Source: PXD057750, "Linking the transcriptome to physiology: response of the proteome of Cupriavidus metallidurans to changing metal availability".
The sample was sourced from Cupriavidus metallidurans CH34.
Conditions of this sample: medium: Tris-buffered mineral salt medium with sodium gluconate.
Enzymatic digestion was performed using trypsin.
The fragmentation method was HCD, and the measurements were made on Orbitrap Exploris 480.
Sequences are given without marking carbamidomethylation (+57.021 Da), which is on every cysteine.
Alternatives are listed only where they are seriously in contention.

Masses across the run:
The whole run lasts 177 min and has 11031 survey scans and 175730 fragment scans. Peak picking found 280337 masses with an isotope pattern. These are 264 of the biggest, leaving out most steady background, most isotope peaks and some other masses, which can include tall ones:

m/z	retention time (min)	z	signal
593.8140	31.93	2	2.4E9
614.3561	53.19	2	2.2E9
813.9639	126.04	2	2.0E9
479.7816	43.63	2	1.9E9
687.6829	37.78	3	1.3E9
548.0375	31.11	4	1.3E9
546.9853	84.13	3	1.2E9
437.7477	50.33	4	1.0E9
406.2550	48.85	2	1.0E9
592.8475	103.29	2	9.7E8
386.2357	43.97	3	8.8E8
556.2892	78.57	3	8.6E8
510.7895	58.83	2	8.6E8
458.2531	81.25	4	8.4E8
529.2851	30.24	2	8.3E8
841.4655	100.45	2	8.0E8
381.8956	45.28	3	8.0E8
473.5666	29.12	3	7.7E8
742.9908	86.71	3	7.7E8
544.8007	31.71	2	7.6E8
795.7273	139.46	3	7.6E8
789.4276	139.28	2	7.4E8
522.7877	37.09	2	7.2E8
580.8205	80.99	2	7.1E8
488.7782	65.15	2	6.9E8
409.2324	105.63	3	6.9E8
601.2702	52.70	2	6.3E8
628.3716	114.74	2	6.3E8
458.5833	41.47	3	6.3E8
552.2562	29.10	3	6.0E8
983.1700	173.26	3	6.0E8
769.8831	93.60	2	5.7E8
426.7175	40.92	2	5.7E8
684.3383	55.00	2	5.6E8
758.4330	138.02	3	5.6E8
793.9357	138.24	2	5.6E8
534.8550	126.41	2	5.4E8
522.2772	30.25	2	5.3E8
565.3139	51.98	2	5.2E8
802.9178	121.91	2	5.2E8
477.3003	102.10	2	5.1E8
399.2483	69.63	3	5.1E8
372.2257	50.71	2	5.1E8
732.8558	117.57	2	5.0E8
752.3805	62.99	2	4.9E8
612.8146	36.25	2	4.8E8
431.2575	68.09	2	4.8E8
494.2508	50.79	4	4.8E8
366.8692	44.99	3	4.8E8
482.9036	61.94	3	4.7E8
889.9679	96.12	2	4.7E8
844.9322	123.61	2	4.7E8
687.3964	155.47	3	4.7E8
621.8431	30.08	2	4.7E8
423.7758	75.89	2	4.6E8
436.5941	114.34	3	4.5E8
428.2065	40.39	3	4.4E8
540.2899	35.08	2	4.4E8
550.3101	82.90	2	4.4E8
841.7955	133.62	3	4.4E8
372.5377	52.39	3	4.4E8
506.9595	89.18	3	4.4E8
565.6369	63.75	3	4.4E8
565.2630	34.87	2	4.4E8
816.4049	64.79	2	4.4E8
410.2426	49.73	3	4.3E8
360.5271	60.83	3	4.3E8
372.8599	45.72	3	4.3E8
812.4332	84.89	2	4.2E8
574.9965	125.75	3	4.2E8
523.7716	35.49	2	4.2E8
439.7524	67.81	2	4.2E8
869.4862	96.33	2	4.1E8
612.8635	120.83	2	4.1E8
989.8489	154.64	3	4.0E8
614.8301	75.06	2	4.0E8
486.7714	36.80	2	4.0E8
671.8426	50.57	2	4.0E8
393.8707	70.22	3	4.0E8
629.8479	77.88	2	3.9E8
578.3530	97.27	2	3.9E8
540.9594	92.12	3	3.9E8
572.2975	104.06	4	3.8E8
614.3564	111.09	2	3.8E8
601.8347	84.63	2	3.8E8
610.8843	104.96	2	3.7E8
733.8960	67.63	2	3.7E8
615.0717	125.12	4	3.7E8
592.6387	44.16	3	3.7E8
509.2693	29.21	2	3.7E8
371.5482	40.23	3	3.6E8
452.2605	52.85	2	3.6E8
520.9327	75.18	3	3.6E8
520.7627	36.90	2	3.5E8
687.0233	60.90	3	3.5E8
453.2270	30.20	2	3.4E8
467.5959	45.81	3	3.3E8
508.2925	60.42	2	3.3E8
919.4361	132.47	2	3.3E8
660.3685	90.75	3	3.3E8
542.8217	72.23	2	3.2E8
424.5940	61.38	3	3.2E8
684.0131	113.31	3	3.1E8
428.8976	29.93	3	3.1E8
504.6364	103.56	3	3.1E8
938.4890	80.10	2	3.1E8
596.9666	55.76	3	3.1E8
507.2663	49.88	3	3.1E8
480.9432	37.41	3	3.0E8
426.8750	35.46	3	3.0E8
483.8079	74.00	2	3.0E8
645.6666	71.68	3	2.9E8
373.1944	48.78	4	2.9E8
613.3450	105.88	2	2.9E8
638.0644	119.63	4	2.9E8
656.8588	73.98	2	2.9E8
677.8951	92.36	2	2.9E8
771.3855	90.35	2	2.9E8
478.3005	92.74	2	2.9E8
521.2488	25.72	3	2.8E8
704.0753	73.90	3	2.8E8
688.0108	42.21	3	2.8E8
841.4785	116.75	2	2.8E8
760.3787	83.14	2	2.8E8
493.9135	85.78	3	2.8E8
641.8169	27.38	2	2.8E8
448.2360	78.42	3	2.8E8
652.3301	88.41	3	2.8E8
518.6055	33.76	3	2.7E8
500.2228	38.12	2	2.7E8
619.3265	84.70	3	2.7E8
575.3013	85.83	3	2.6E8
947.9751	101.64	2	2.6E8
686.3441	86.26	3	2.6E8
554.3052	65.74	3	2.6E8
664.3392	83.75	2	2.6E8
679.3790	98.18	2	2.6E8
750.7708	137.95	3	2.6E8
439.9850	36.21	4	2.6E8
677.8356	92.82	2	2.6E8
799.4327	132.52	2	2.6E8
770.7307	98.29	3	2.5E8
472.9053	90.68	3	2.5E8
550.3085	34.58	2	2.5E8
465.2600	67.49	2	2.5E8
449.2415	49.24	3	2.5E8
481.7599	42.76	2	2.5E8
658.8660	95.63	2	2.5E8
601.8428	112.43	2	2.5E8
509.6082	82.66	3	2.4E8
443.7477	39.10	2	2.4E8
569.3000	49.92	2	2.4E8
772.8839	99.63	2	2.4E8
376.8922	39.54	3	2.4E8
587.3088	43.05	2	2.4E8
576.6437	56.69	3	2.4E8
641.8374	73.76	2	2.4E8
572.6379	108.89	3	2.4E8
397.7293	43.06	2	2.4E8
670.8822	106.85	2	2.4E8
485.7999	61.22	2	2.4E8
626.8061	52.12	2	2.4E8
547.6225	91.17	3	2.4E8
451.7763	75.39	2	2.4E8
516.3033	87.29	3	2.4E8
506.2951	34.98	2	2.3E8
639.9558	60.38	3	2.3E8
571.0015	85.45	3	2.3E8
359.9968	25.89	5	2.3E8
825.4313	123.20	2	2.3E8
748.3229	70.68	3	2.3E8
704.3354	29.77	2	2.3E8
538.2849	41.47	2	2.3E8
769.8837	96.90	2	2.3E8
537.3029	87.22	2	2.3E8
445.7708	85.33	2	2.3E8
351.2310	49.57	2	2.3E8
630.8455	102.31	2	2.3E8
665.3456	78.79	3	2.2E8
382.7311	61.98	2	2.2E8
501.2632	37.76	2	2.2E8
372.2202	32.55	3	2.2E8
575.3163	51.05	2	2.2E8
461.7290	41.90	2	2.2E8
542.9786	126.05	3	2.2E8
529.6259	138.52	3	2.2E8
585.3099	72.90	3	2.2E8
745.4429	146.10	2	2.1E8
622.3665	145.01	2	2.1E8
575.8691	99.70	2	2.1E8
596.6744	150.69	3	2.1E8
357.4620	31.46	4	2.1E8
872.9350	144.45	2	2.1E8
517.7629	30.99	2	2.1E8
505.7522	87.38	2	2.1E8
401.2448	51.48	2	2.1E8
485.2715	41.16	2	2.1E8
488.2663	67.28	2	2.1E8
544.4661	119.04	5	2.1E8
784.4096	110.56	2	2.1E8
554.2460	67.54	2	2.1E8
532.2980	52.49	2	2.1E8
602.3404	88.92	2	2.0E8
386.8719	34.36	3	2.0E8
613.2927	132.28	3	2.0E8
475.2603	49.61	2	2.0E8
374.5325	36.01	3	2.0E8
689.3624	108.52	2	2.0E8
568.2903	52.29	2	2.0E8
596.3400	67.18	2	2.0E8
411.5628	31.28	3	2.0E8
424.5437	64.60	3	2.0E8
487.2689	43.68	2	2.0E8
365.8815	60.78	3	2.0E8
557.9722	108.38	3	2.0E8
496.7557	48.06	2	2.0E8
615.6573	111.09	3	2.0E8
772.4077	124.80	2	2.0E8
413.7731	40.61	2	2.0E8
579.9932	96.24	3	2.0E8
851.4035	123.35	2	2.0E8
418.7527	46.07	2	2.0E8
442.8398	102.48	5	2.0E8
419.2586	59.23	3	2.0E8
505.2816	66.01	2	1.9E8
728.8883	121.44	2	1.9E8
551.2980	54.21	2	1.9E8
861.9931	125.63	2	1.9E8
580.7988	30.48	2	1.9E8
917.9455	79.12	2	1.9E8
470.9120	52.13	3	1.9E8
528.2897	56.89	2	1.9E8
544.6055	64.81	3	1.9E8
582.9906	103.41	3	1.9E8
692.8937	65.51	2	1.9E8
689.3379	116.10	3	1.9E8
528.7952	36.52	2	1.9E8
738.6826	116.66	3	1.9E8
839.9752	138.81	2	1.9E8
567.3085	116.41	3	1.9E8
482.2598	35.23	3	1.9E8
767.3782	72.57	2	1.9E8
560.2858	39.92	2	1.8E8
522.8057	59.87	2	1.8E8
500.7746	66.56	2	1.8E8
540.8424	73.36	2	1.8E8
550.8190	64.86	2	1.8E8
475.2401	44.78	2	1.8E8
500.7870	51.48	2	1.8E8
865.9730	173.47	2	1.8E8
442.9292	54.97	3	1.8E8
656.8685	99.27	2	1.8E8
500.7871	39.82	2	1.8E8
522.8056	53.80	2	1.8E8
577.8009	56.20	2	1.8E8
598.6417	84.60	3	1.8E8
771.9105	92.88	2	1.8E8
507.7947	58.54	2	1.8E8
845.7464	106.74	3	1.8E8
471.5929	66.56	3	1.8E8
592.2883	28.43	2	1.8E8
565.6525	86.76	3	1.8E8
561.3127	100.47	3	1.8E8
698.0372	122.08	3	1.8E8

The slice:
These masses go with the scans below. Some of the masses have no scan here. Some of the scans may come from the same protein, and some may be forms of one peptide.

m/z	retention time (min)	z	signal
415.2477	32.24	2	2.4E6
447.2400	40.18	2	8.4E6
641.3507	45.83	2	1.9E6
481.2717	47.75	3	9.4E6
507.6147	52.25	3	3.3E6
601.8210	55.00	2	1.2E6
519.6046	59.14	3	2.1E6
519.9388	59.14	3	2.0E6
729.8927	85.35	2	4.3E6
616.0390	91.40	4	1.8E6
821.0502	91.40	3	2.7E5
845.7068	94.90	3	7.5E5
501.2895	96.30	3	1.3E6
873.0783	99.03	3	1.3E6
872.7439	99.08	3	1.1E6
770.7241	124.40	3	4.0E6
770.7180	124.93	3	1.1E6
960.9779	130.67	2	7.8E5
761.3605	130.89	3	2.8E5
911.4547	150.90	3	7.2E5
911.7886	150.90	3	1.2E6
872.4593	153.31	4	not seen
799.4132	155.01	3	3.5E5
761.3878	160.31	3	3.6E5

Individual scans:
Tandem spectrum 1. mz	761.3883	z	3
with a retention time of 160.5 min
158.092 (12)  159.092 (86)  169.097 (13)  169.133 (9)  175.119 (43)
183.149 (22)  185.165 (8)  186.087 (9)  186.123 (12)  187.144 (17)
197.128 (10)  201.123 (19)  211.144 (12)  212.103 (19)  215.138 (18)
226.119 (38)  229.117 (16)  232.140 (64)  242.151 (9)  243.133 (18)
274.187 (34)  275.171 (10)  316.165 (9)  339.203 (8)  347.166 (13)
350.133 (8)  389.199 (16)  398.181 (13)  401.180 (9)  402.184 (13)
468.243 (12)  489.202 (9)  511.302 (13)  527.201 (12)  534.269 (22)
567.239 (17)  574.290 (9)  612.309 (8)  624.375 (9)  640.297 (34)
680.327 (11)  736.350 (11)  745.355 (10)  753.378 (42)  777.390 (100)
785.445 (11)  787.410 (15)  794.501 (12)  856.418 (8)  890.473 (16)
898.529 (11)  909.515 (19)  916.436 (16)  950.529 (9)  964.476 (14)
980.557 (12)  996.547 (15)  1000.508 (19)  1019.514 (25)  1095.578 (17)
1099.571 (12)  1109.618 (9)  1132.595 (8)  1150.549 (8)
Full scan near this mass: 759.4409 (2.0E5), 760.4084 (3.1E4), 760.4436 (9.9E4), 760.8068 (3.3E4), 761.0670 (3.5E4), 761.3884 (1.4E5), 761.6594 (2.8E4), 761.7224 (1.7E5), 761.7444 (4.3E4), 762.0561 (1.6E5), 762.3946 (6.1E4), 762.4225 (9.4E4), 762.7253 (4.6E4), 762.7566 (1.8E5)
Putative peptide: DPENALLPNWLEIPIGYN[Deamidated]GR, 99%
Ions assigned: 175.119: y1 | 232.140: y2 | 347.166: y3 | 680.327: y6 | 777.390: y7 | 389.199: y7^2 | 890.473: y8 | 1019.514: y9 | 1132.595: y10 | 527.201: b5 | 640.297: b6 | 753.378: b7 | 964.476: b9 | 1150.549: b10 | 158.092: y1-NH3 | 736.350: b7-NH3 | 183.149: int(LP-CO) | 186.087: int(NA) | 211.144: int(LP) | 212.103: int(PN) | 215.138: int(LE-CO) | 243.133: int(LE) | 398.181: int(PNW) | 159.092: W immonium

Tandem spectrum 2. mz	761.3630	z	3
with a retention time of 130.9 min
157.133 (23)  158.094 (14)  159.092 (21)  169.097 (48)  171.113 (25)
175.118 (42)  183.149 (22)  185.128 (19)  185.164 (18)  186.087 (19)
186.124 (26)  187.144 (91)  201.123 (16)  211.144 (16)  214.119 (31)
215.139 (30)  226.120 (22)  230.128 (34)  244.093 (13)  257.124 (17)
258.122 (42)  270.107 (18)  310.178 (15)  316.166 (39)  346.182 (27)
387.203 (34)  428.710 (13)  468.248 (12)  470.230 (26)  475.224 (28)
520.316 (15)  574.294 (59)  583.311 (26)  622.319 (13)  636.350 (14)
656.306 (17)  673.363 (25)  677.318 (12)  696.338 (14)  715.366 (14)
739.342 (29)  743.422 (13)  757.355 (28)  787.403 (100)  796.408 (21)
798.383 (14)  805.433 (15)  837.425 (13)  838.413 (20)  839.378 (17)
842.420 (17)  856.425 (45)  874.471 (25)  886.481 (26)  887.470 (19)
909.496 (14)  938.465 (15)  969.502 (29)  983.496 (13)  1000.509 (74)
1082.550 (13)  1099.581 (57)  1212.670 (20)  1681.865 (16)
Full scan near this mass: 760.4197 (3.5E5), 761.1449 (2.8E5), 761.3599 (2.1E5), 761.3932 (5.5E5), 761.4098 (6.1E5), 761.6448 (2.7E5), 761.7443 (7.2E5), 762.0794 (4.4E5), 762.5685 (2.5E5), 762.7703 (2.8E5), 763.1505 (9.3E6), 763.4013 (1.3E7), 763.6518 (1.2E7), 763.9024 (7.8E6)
Putative peptide: no reliable match
Some peaks fit a peptide that may have been co-isolated: TIPAFAPGDTVIVNVNVVEGNR [z=3] - 175.118: y1 | 215.139: b2 | 346.182: y3 | 475.224: y4 | 574.294: y5 | 673.363: y6 | 787.403: y7 | 1099.581: y10 | 1212.670: y11

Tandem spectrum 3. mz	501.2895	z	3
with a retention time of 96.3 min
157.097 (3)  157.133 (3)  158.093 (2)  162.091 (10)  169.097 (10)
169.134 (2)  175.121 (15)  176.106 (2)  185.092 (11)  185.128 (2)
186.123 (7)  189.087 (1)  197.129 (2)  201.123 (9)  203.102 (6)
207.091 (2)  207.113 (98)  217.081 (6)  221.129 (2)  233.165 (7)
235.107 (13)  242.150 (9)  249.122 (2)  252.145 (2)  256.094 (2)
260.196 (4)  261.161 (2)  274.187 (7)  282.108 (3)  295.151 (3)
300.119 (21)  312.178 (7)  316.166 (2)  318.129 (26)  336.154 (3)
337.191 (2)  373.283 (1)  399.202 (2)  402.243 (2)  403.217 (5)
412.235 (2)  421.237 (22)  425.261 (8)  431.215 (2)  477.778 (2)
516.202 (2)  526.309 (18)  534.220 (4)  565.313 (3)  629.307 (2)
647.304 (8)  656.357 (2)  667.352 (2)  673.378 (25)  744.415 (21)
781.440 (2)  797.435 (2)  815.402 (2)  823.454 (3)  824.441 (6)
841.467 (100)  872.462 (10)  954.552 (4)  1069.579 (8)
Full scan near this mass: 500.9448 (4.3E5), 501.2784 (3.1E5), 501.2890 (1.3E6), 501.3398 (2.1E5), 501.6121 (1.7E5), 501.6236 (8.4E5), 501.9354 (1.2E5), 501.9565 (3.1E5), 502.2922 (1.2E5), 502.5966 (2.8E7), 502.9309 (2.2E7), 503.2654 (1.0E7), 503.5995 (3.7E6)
Putative peptide: FIALGKPVWTDVR, 90%
Ions assigned: 175.121: y1 | 274.187: y2 | 872.462: y7 | 261.161: b2 | 158.093: y1-NH3 | 233.165: a2

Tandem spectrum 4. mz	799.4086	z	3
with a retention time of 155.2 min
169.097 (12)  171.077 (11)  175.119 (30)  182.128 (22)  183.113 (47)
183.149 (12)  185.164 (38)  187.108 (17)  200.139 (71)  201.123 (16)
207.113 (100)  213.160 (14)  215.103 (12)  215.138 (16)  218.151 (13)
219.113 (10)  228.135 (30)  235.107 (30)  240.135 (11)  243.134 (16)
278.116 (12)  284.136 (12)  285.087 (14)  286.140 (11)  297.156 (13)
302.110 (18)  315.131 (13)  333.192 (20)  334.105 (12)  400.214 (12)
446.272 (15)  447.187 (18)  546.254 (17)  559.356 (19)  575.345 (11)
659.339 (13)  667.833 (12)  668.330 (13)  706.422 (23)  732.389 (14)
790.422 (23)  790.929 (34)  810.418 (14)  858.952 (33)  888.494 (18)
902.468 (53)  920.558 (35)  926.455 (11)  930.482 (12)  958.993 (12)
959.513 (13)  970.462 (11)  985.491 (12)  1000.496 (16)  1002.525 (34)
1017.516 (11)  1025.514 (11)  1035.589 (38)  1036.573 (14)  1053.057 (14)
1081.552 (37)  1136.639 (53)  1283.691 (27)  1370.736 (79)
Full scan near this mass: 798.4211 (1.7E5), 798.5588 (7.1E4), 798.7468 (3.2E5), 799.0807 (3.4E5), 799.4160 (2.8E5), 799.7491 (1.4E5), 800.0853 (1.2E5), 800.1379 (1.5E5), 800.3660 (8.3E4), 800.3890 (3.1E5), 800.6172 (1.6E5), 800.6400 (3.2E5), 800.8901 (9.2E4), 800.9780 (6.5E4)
Putative peptide: SFGTSISPWVVTMDALEPFRR, 99%
Ions assigned: 175.119: y1 | 575.345: y4 | 888.494: y7 | 810.418: y13^2 | 858.952: y14^2 | 902.468: y15^2 | 958.993: y16^2 | 1002.525: y17^2 | 1053.057: y18^2 | 1081.552: y19^2 | 235.107: b2 | 659.339: y11-NH3^2 | 207.113: a2 | 447.187: int(VTMD)
Looks chimeric with: QVSFTDTIFIIGTR [z=2] - 228.135: b2 | 446.272: y4 | 559.356: y5 | 706.422: y6 | 920.558: y8 | 1035.589: y9 | 1283.691: y11 | 1370.736: y12

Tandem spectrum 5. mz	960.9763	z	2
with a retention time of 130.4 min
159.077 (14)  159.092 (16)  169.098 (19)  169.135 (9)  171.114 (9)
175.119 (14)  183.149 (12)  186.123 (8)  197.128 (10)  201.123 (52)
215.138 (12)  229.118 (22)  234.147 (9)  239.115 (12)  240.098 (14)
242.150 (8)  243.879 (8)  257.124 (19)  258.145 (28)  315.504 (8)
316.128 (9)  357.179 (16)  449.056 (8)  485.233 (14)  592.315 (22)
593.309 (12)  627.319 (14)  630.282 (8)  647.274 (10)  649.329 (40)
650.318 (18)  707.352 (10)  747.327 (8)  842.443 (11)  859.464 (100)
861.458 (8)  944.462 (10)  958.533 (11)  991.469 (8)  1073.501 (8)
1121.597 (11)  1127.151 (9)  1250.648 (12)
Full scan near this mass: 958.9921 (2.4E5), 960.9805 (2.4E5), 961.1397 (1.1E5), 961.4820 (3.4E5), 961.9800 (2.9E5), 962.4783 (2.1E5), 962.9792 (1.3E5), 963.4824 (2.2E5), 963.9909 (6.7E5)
Putative peptide: DIQQWEYVPLGPFNSK, 99%
Ions assigned: 234.147: y2 | 592.315: y5 | 649.329: y6 | 859.464: y8 | 958.533: y9 | 1121.597: y10 | 1250.648: y11 | 229.118: b2 | 357.179: b3 | 485.233: b4 | 842.443: y8-NH3 | 201.123: a2 | 169.135: int(VP-CO) | 171.114: int(LG) | 197.128: int(VP) | 242.150: int(IQ) | 257.124: int(QQ) | 316.128: int(WE) | 159.092: W immonium

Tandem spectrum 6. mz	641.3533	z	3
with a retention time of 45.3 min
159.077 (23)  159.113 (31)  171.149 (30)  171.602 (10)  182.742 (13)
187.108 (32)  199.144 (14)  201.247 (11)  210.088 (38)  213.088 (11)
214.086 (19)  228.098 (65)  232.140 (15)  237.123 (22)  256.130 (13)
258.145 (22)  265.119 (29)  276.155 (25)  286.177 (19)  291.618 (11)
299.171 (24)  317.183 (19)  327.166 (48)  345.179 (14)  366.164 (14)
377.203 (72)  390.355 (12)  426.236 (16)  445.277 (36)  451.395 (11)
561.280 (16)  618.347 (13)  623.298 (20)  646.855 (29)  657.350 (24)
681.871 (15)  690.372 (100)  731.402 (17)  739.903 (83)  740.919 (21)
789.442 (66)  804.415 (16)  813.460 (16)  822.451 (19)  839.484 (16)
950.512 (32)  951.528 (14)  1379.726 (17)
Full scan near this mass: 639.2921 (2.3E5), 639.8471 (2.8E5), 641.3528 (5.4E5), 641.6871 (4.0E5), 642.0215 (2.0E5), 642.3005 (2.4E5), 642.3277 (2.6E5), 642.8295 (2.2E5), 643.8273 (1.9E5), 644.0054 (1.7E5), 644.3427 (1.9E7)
Putative peptide: ASSVVVSGTALHRPN[Deamidated]GQIK, 98%
Ions assigned: 445.277: y4 | 657.350: y6 | 813.460: y7 | 950.512: y8 | 618.347: y11^2 | 646.855: y12^2 | 1379.726: y13 | 690.372: y13^2 | 739.903: y14^2 | 789.442: y15^2 | 159.077: b2 | 345.179: b4 | 681.871: b14^2 | 731.402: y14-NH3^2 | 228.098: b3-H2O | 327.166: b4-H2O | 426.236: b5-H2O | 317.183: a4 | 159.113: int(SV-CO) | 171.149: int(VV-CO) | 187.108: int(SV) | 199.144: int(VV) | 213.088: int(PN[Deamidated]) | 286.177: int(SVV) | 299.171: int(GQI)

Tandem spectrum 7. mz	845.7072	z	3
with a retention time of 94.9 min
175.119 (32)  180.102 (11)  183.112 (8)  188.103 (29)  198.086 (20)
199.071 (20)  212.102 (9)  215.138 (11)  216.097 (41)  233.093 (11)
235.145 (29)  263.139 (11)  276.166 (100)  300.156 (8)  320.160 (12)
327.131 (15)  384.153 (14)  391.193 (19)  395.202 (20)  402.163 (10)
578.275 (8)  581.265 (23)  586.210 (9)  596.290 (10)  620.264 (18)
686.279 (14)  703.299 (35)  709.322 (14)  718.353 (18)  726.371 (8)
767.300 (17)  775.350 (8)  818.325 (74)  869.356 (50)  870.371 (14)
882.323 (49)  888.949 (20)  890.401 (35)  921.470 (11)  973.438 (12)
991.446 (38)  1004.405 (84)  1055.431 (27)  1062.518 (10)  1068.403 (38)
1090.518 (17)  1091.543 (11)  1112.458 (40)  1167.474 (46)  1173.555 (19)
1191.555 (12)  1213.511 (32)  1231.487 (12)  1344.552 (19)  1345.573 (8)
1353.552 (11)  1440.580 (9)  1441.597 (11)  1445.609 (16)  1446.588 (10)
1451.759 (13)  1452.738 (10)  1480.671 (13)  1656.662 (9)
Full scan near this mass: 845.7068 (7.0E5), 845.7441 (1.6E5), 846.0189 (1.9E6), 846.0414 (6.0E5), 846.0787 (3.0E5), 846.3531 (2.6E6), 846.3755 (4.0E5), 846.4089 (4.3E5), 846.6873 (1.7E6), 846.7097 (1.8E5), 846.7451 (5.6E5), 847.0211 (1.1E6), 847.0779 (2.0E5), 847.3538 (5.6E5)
Putative peptide: RGFLEDGDTVTMTGWCQGEGYR, 99%
Ions assigned: 175.119: y1 | 395.202: y3 | 581.265: y5 | 709.322: y6 | 869.356: y7 | 1055.431: y8 | 1112.458: y9 | 1213.511: y10 | 1344.552: y11 | 1445.609: y12 | 718.353: b6 | 890.401: b8 | 991.446: b9 | 1090.518: b10 | 1191.555: b11 | 596.290: b11^2 | 1480.671: b14 | 973.438: b9-H2O | 1173.555: b11-H2O | 1062.518: a10

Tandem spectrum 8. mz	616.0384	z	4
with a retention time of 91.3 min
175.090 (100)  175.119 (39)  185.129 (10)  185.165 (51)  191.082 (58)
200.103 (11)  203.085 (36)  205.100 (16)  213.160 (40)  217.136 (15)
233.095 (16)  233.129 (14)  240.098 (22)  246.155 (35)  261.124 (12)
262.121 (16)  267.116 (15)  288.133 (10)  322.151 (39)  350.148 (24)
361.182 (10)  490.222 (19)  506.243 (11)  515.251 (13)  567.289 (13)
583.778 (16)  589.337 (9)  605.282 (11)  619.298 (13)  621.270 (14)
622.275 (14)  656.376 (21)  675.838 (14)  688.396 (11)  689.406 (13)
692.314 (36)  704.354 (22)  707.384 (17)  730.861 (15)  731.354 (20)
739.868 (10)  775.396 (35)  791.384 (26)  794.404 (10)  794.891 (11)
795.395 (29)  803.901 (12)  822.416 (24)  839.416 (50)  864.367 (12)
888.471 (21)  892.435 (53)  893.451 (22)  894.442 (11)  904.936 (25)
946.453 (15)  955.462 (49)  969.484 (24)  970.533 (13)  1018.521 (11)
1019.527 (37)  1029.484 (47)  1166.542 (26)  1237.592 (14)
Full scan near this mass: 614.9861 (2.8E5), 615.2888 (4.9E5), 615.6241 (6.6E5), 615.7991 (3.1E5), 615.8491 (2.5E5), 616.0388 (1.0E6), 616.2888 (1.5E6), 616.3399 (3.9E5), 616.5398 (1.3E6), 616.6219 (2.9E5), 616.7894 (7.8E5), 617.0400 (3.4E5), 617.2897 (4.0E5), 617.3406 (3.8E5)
Putative peptide: AMYWTMAQQLAHHTVSGCNVR, 99%
Ions assigned: 175.119: y1 | 605.282: y5 | 692.314: y6 | 791.384: y7 | 892.435: y8 | 1029.484: y9 | 515.251: y9^2 | 1166.542: y10 | 583.778: y10^2 | 1237.592: y11 | 619.298: y11^2 | 675.838: y12^2 | 739.868: y13^2 | 803.901: y14^2 | 839.416: y15^2 | 904.936: y16^2 | 955.462: y17^2 | 203.085: b2 | 506.243: y9-H2O^2 | 730.861: y13-H2O^2 | 731.354: y13-NH3^2 | 794.891: y14-H2O^2 | 946.453: y17-H2O^2 | 175.090: a2 | 185.129: int(LA) | 200.103: int(AQ) | 205.100: int(TM-CO) | 233.095: int(TM) | 288.133: int(WT) | 350.148: int(YW)

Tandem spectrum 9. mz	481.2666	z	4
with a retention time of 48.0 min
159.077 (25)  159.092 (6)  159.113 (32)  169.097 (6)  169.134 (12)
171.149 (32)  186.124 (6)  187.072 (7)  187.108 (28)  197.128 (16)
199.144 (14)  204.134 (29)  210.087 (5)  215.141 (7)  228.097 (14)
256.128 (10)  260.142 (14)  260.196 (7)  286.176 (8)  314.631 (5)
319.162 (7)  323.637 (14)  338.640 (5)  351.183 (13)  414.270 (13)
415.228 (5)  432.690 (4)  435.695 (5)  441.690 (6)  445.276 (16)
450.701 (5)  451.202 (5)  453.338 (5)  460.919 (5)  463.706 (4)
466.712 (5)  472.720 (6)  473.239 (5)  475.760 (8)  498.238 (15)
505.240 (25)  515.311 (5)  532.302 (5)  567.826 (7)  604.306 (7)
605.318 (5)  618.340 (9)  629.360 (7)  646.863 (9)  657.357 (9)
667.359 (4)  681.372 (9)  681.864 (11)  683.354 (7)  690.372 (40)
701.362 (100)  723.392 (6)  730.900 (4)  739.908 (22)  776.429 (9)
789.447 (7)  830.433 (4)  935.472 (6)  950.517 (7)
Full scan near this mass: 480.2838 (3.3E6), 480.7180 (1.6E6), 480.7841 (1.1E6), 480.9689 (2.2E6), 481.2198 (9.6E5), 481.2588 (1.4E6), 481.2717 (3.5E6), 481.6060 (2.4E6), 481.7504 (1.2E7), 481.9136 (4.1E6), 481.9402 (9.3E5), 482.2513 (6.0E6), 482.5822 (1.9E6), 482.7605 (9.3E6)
Same neutral mass as scan 6, at another charge, but 3 min later. Recurring here: that scan's y4, y6, y8, y11^2, y12^2, y13^2, y14^2 and y15^2.
Putative peptide: ASSVVVSGTALHRPN[Deamidated]GQIK, 98%
Ions assigned: 260.196: y2 | 445.276: y4 | 657.357: y6 | 950.517: y8 | 475.760: y8^2 | 532.302: y9^2 | 567.826: y10^2 | 618.340: y11^2 | 646.863: y12^2 | 690.372: y13^2 | 739.908: y14^2 | 789.447: y15^2 | 159.077: b2 | 681.372: y13-H2O^2 | 681.864: y13-NH3^2 | 730.900: y14-H2O^2 | 228.097: b3-H2O | 286.176: int(SVV)

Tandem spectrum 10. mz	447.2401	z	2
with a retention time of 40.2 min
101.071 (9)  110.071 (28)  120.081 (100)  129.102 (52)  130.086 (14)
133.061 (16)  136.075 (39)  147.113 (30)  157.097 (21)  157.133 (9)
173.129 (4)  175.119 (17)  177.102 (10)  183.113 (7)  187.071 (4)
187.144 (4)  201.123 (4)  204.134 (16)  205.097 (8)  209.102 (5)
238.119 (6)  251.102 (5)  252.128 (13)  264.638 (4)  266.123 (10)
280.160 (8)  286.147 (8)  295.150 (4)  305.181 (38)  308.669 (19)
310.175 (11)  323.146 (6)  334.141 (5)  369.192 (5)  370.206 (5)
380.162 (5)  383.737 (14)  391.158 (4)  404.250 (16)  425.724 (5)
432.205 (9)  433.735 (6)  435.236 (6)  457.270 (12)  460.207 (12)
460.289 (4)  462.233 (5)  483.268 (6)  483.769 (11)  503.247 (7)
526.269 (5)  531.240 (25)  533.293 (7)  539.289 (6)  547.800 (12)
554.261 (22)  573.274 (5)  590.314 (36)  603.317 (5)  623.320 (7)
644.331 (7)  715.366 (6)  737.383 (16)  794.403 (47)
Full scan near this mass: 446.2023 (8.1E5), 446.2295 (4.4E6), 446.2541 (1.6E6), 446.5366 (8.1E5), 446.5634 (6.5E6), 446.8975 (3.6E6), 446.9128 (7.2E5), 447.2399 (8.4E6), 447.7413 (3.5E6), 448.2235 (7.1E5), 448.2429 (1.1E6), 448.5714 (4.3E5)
Putative peptide: VGFGEVTGK, 99%
Ions assigned: 147.113: y1 | 204.134: y2 | 305.181: y3 | 404.250: y4 | 533.293: y5 | 590.314: y6 | 737.383: y7 | 369.192: y7^2 | 794.403: y8 | 157.097: b2 | 130.086: y1-NH3 | 129.102: a2 | 173.129: int(VT-CO) | 177.102: int(GF-CO) | 183.113: int(VT-H2O) | 187.071: int(GE) | 201.123: int(VT) | 205.097: int(GF) | 334.141: int(FGE) | 391.158: int(GFGE) | 120.081: F immonium

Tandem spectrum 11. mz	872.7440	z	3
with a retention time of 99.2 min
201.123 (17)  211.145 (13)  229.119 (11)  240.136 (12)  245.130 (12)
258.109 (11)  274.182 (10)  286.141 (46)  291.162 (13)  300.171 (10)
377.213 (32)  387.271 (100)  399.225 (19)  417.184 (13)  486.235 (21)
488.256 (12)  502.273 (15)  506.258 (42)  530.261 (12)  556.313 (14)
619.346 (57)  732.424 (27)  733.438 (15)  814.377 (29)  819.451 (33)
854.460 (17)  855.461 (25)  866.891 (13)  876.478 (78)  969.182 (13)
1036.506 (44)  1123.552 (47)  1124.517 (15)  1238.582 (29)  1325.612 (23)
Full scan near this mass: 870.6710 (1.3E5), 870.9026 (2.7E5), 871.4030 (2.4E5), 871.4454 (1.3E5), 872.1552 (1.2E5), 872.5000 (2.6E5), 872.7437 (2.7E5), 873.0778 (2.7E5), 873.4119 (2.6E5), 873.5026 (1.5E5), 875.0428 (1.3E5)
Putative peptide: IGDLMGSGTISGTTSDSCGSLLETTR, 99%
Ions assigned: 377.213: y3 | 506.258: y4 | 619.346: y5 | 732.424: y6 | 819.451: y7 | 876.478: y8 | 1036.506: y9 | 1123.552: y10 | 1238.582: y11 | 1325.612: y12 | 286.141: b3 | 399.225: b4 | 530.261: b5 | 488.256: y4-H2O | 814.377: b9-H2O | 502.273: a5 | 201.123: int(IS) | 229.119: int(DL) | 245.130: int(LM) | 417.184: int(GDLM)

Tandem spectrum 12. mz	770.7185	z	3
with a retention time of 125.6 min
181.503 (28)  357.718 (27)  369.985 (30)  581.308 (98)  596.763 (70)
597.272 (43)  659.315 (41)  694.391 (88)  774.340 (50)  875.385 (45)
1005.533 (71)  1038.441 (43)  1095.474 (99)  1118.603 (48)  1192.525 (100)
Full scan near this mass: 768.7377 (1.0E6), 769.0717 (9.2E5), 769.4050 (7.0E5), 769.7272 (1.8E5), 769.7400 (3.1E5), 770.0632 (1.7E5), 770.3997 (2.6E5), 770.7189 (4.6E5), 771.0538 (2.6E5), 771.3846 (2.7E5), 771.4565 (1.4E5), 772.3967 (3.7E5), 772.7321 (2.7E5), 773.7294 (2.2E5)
Putative peptide: SAATLHLPVDIPGYTDFYSSR, 90%
Ions assigned: 659.315: y5 | 774.340: y6 | 875.385: y7 | 1038.441: y8 | 1095.474: y9 | 1192.525: y10 | 596.763: y10^2 | 581.308: b6 | 694.391: b7 | 1005.533: b10 | 1118.603: b11

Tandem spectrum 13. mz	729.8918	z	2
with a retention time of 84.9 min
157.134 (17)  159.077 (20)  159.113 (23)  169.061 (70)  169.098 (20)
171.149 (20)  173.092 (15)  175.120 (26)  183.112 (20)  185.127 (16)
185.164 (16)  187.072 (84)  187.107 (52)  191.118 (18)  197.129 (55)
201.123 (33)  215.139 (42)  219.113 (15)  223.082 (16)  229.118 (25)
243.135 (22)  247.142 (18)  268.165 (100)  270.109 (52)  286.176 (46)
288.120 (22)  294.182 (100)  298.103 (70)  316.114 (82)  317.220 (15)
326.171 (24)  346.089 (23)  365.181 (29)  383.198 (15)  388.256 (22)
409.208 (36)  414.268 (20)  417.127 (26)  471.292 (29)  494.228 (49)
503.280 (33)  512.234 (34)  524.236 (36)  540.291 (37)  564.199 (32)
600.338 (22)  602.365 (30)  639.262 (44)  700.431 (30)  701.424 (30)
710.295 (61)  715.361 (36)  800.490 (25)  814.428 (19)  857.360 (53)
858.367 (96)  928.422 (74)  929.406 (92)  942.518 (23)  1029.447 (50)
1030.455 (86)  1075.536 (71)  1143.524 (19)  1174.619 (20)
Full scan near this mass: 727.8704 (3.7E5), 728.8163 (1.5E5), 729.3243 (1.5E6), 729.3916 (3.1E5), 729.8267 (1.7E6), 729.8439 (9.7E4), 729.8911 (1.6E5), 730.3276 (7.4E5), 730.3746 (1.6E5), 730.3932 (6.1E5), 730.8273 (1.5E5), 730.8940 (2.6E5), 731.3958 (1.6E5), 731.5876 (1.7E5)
Putative peptide: no reliable match
Some peaks fit a peptide that may have been co-isolated: EGELTAFADDDFK [z=2] - 187.072: b2 | 294.182: y2 | 316.114: b3 | 409.208: y3 | 524.236: y4 | 639.262: y5 | 710.295: y6 | 1029.447: y9

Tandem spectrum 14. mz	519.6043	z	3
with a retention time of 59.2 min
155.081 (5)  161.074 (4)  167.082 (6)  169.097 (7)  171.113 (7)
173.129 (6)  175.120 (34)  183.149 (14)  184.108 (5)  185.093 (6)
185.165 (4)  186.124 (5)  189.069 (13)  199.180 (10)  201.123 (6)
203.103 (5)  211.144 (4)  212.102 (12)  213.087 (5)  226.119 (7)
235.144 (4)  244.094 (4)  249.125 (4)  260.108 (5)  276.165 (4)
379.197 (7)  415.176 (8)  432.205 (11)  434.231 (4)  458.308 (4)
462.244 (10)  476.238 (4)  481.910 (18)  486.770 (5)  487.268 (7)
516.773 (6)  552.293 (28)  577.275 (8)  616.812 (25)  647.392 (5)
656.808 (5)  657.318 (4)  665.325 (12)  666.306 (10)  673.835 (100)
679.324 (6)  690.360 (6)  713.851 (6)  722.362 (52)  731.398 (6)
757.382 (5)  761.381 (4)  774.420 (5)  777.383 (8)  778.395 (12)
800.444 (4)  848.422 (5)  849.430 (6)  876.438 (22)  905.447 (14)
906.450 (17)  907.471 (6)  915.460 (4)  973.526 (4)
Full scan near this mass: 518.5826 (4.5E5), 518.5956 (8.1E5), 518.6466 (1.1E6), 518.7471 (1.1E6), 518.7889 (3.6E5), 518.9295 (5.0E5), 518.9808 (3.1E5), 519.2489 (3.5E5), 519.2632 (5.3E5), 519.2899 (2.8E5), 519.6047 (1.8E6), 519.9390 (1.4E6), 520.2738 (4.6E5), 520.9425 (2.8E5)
Putative peptide: LPNEARPIFSPCR, 99%
Ions assigned: 175.120: y1 | 432.205: y3 | 666.306: y5 | 876.438: y7 | 516.773: y8^2 | 552.293: y9^2 | 616.812: y10^2 | 673.835: y11^2 | 722.362: y12^2 | 481.910: y12^3 | 211.144: b2 | 415.176: y3-NH3 | 665.325: y11-NH3^2 | 713.851: y12-NH3^2 | 183.149: a2 | 167.082: int(SP-H2O) | 184.108: int(PN-CO) | 185.093: int(SP) | 212.102: int(PN) | 244.094: int(NE)
Looks chimeric with: MGASIDWTR [z=2] - 189.069: b2 | 260.108: b3 | 276.165: y2 | 462.244: y3 | 577.275: y4 | 690.360: y5 | 848.422: y7 | 905.447: y8

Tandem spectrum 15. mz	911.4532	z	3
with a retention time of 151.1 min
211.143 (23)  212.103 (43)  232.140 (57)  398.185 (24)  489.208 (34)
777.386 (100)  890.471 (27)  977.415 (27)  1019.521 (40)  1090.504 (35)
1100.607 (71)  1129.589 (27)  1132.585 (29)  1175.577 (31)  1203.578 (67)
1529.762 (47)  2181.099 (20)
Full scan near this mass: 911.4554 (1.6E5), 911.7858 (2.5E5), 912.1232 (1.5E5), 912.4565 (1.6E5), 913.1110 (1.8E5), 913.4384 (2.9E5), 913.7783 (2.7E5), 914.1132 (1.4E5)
Relative to scan 1, the neutral mass is about 450.19 Da heavier. Recurring here: that scan's y2, y7, y8, y9 and y10. Shifted by that mass: that scan's b5 to 977.415 (b8 here), b6 to 1090.504 (b9 here), b7 to 1203.578 (b10 here).
Putative peptide: M[Oxidation]FRDPENALLPNWLEIPIGYN[Deamidated]GR, 85%
Ions assigned: 232.140: y2 | 777.386: y7 | 890.471: y8 | 1019.521: y9 | 1132.585: y10 | 1529.762: y13 | 977.415: b8 | 489.208: b8^2 | 1090.504: b9 | 1203.578: b10 | 1175.577: a10 | 211.143: int(LP) | 212.103: int(PN)

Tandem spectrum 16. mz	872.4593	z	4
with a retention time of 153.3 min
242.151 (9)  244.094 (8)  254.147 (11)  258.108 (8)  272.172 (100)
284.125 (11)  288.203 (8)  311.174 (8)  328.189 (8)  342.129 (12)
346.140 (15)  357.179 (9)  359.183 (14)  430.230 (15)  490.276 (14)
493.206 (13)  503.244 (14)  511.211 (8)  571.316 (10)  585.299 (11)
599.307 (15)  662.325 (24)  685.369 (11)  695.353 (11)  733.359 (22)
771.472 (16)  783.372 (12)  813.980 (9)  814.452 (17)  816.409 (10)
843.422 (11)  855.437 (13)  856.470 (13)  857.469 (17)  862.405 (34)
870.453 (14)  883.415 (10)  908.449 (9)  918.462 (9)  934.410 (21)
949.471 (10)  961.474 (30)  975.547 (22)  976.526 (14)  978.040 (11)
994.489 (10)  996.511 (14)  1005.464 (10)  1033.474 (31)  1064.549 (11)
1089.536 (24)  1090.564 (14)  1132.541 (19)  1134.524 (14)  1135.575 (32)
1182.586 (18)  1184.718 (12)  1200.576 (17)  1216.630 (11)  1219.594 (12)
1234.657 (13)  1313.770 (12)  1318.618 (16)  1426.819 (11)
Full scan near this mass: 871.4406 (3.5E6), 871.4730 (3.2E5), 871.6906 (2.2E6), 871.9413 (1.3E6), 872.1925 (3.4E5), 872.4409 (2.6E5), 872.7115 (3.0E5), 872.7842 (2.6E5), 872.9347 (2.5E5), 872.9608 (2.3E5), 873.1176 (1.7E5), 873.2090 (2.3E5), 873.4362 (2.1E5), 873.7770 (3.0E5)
Putative peptide: IGYHDYQGVVLDTAEQASLLEDLGKGEALILR, 90%
Ions assigned: 288.203: y2 | 771.472: y7 | 1184.718: y11 | 1426.819: y13 | 813.980: y15^2 | 978.040: y18^2 | 934.410: b8 | 1033.474: b9 | 1132.541: b10 | 1200.576: b22-H2O^2

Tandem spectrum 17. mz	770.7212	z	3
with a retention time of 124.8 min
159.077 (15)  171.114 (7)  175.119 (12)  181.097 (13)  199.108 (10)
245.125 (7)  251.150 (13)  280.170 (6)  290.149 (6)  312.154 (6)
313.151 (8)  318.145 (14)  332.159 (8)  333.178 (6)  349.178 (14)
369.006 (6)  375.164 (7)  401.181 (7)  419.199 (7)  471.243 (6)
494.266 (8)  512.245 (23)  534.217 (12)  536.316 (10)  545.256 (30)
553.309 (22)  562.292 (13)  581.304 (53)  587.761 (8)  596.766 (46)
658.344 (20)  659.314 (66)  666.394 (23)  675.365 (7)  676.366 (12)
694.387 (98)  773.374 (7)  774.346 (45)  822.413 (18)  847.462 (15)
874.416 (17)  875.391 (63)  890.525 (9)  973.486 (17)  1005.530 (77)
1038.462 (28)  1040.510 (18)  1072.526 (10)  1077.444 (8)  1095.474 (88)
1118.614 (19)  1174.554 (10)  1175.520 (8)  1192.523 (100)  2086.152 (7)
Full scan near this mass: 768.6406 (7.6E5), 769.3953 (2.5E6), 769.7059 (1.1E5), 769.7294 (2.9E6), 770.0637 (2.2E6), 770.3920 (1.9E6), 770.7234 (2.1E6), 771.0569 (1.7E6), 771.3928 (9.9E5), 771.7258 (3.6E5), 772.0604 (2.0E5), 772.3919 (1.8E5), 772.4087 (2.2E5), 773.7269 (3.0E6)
Same precursor as scan 12. The peaks in common include that scan's b11, y5, y6, y7, y8, y9, y10 and y10^2.
Putative peptide: SAATLHLPVDIPGYTDFYSSR, 99%
Ions assigned: 175.119: y1 | 349.178: y3 | 512.245: y4 | 659.314: y5 | 774.346: y6 | 875.391: y7 | 1038.462: y8 | 1095.474: y9 | 1192.523: y10 | 596.766: y10^2 | 159.077: b2 | 581.304: b6 | 694.387: b7 | 1005.530: b10 | 1118.614: b11 | 245.125: y2-NH3 | 332.159: y3-NH3 | 1077.444: y9-H2O | 587.761: y10-H2O^2 | 313.151: b4-H2O | 676.366: b7-H2O | 494.266: b10-H2O^2 | 553.309: a6 | 666.394: a7 | 251.150: int(LH) | 312.154: int(PVD) | 318.145: int(PGY) | 534.217: int(PGYTD)

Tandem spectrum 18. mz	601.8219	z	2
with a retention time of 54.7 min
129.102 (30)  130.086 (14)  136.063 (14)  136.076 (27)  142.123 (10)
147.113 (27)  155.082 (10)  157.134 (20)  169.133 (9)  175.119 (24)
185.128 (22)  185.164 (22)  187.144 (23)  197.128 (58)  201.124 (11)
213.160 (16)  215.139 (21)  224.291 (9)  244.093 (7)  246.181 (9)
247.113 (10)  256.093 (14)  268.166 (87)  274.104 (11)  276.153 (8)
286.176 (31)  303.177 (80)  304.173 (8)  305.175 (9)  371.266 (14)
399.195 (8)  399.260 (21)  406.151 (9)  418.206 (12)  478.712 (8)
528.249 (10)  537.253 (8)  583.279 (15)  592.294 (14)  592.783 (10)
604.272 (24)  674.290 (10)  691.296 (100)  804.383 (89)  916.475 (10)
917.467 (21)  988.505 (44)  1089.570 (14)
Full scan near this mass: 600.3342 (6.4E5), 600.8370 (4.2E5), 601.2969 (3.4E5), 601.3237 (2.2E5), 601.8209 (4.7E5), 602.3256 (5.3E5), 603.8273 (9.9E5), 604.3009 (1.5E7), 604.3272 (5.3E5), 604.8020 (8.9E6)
Putative peptide: LTALLSADDQR, 99%
Ions assigned: 175.119: y1 | 303.177: y2 | 418.206: y3 | 604.272: y5 | 691.296: y6 | 804.383: y7 | 917.467: y8 | 988.505: y9 | 215.139: b2 | 286.176: b3 | 399.260: b4 | 197.128: b2-H2O | 268.166: b3-H2O | 187.144: a2 | 371.266: a4 | 157.134: int(AL-CO) | 185.128: int(AL) | 201.124: int(LS) | 244.093: int(DQ) | 256.093: int(SAD-H2O) | 274.104: int(SAD)

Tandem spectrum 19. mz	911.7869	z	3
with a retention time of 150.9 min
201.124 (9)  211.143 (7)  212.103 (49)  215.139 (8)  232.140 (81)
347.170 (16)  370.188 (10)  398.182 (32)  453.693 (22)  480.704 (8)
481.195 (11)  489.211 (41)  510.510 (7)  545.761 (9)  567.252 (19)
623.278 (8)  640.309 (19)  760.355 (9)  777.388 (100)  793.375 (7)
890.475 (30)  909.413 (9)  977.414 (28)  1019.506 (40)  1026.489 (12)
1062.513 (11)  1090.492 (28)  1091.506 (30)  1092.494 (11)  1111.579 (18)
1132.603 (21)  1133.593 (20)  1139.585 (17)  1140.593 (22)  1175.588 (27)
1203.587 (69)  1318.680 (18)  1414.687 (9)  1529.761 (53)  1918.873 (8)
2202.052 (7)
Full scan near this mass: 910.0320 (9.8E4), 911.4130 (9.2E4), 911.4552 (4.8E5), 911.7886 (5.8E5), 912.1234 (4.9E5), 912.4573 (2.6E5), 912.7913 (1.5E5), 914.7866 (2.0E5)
Putative peptide: M[Oxidation]FRDPENALLPNWLEIPIGYN[Deamidated]GR isolated at M+1, 55%
Ions assigned: 232.140: y2 | 347.170: y3 | 567.252: y5 | 777.388: y7 | 890.475: y8 | 1019.506: y9 | 1132.603: y10 | 1318.680: y11 | 1529.761: y13 | 453.693: b7^2 | 977.414: b8 | 489.211: b8^2 | 1090.492: b9 | 545.761: b9^2 | 1203.587: b10 | 1414.687: b12 | 760.355: y7-NH3 | 480.704: b8-NH3^2 | 1139.585: b10-CH4SO | 1175.588: a10 | 211.143: int(LP) | 212.103: int(PN) | 398.182: int(PNW) | 640.309: int(PNWLE) | 1140.593: b10-CH4SO+i

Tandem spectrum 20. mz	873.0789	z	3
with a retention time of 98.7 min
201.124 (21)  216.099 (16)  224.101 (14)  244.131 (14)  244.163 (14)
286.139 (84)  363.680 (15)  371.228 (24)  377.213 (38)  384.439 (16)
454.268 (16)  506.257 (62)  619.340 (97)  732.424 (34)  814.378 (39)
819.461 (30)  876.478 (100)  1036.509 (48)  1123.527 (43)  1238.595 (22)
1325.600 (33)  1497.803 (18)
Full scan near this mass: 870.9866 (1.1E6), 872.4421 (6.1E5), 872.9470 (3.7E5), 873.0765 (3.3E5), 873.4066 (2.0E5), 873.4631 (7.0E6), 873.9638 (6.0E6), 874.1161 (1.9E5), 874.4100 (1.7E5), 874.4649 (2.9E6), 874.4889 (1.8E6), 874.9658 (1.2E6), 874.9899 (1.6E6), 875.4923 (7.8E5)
Putative peptide: IGDLMGSGTISGTTSDSCGSLLETTR isolated at M+1, 90%
Ions assigned: 377.213: y3 | 506.257: y4 | 619.340: y5 | 732.424: y6 | 819.461: y7 | 876.478: y8 | 1036.509: y9 | 1325.600: y12 | 286.139: b3 | 814.378: b9-H2O | 201.124: int(IS) | 371.228: int(GSLL)

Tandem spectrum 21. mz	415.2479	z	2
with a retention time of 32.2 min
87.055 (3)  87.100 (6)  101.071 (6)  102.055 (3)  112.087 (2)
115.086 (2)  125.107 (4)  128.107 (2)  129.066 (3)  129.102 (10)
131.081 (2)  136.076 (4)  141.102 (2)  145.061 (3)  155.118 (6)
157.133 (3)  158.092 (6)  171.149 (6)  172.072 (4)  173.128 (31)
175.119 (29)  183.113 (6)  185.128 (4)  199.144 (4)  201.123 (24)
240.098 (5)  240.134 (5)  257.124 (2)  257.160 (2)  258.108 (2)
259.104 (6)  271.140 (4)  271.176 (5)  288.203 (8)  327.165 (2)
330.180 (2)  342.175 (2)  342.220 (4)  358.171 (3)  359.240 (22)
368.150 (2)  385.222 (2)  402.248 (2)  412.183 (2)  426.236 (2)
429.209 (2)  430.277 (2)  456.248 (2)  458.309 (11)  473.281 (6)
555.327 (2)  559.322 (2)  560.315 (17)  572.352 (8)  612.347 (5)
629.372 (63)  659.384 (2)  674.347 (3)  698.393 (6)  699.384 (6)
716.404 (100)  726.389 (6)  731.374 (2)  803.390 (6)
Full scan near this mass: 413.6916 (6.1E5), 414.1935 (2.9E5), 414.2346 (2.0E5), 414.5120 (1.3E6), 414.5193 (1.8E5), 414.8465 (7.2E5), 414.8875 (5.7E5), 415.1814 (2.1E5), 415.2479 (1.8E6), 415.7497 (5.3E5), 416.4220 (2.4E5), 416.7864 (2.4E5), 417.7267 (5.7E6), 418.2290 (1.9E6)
Putative peptide: LSGNVALR, 99%
Ions assigned: 175.119: y1 | 288.203: y2 | 359.240: y3 | 458.309: y4 | 572.352: y5 | 629.372: y6 | 716.404: y7 | 201.123: b2 | 158.092: y1-NH3 | 271.176: y2-NH3 | 555.327: y5-NH3 | 612.347: y6-NH3 | 698.393: y7-H2O | 699.384: y7-NH3 | 183.113: b2-H2O | 240.134: b3-H2O | 173.128: a2 | 145.061: int(SG) | 157.133: int(AL-CO) | 172.072: int(GN) | 185.128: int(AL) | 259.104: int(SGN) | 271.140: int(GNV) | 342.175: int(GNVA) | 358.171: int(SGNV) | 87.055: N immonium | 112.087: R-NH3 immonium
Looks chimeric with: VVEQQVSAQVR [z=3] - 199.144: b2 | 402.248: y3 | 456.248: b4 | 473.281: y4 | 560.315: y5 | 659.384: y6

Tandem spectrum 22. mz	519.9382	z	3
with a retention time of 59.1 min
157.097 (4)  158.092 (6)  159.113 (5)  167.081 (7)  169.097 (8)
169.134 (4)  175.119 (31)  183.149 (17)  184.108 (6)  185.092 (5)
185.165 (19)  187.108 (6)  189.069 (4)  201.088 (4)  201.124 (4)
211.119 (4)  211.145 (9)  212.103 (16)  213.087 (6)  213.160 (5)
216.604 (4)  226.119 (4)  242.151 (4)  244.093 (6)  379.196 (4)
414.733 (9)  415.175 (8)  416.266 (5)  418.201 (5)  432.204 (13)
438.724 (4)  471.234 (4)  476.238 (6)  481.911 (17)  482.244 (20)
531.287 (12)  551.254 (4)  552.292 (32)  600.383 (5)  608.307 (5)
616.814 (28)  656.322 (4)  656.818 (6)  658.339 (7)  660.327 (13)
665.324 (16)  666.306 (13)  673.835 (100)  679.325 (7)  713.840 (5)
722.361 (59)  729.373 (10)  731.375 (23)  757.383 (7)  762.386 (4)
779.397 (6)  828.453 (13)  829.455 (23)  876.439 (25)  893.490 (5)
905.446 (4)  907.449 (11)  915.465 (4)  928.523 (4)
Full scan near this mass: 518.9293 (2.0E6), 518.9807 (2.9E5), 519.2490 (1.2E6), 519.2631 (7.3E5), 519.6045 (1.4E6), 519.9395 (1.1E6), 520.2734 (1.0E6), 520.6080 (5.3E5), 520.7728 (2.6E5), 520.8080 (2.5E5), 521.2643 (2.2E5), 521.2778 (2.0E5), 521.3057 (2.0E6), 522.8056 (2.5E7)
Putative peptide: LPNEARPIFSPCR isolated at M+1, 99%
Ions assigned: 175.119: y1 | 432.204: y3 | 216.604: y3^2 | 666.306: y5 | 876.439: y7 | 438.724: y7^2 | 552.292: y9^2 | 616.814: y10^2 | 673.835: y11^2 | 722.361: y12^2 | 481.911: y12^3 | 211.145: b2 | 158.092: y1-NH3 | 415.175: y3-NH3 | 608.307: y10-NH3^2 | 665.324: y11-NH3^2 | 183.149: a2 | 157.097: int(SP-CO) | 167.081: int(SP-H2O) | 184.108: int(PN-CO) | 185.092: int(SP) | 201.088: int(EA) | 212.103: int(PN) | 244.093: int(NE) | 471.234: int(NEAR) | 482.244: y12^3+i

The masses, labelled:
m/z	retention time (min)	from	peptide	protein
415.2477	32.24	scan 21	LSGNVALR	fahA
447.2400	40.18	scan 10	VGFGEVTGK	fahA
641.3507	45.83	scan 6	ASSVVVSGTALHRPN[Deamidated]GQIK	fahA
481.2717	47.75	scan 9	ASSVVVSGTALHRPN[Deamidated]GQIK	fahA
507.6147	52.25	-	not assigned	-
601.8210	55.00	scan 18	LTALLSADDQR	fahA
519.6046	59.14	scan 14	LPNEARPIFSPCR	fahA
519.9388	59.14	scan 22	LPNEARPIFSPCR isolated at M+1	fahA
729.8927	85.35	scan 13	not assigned	-
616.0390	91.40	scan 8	AMYWTMAQQLAHHTVSGCNVR	fahA
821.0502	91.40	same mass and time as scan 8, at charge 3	AMYWTMAQQLAHHTVSGCNVR	fahA
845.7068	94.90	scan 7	RGFLEDGDTVTMTGWCQGEGYR	fahA
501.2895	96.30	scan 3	FIALGKPVWTDVR	fahA
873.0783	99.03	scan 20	IGDLMGSGTISGTTSDSCGSLLETTR isolated at M+1	fahA
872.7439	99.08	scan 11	IGDLMGSGTISGTTSDSCGSLLETTR	fahA
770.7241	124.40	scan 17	SAATLHLPVDIPGYTDFYSSR	fahA
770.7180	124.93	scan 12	SAATLHLPVDIPGYTDFYSSR	fahA
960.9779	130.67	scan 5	DIQQWEYVPLGPFNSK	fahA
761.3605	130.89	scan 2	not assigned	-
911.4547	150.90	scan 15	M[Oxidation]FRDPENALLPNWLEIPIGYN[Deamidated]GR	fahA
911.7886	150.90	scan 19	M[Oxidation]FRDPENALLPNWLEIPIGYN[Deamidated]GR isolated at M+1 (uncertain)	fahA, if the peptide is right
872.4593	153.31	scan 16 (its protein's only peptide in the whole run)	IGYHDYQGVVLDTAEQASLLEDLGKGEALILR	Class II aldolase/adducin-like protein (Q1LFJ7) (rests on one peptide)
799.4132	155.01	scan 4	SFGTSISPWVVTMDALEPFRR	fahA
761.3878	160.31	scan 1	DPENALLPNWLEIPIGYN[Deamidated]GR	fahA

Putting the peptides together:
- Scans 1, 3, 4, 5, 6, 7, 8, 9, 10, 11, 12, 14, 15, 17, 18, 20, 21 and 22: 14 peptides of fumarylacetoacetase (fahA, Q1LF36). These scans cover residues 74-86, 89-107, 115-135, 144-198, 242-278, 325-371 and 385-415 of its 420 residues. Scan 19 may belong here too.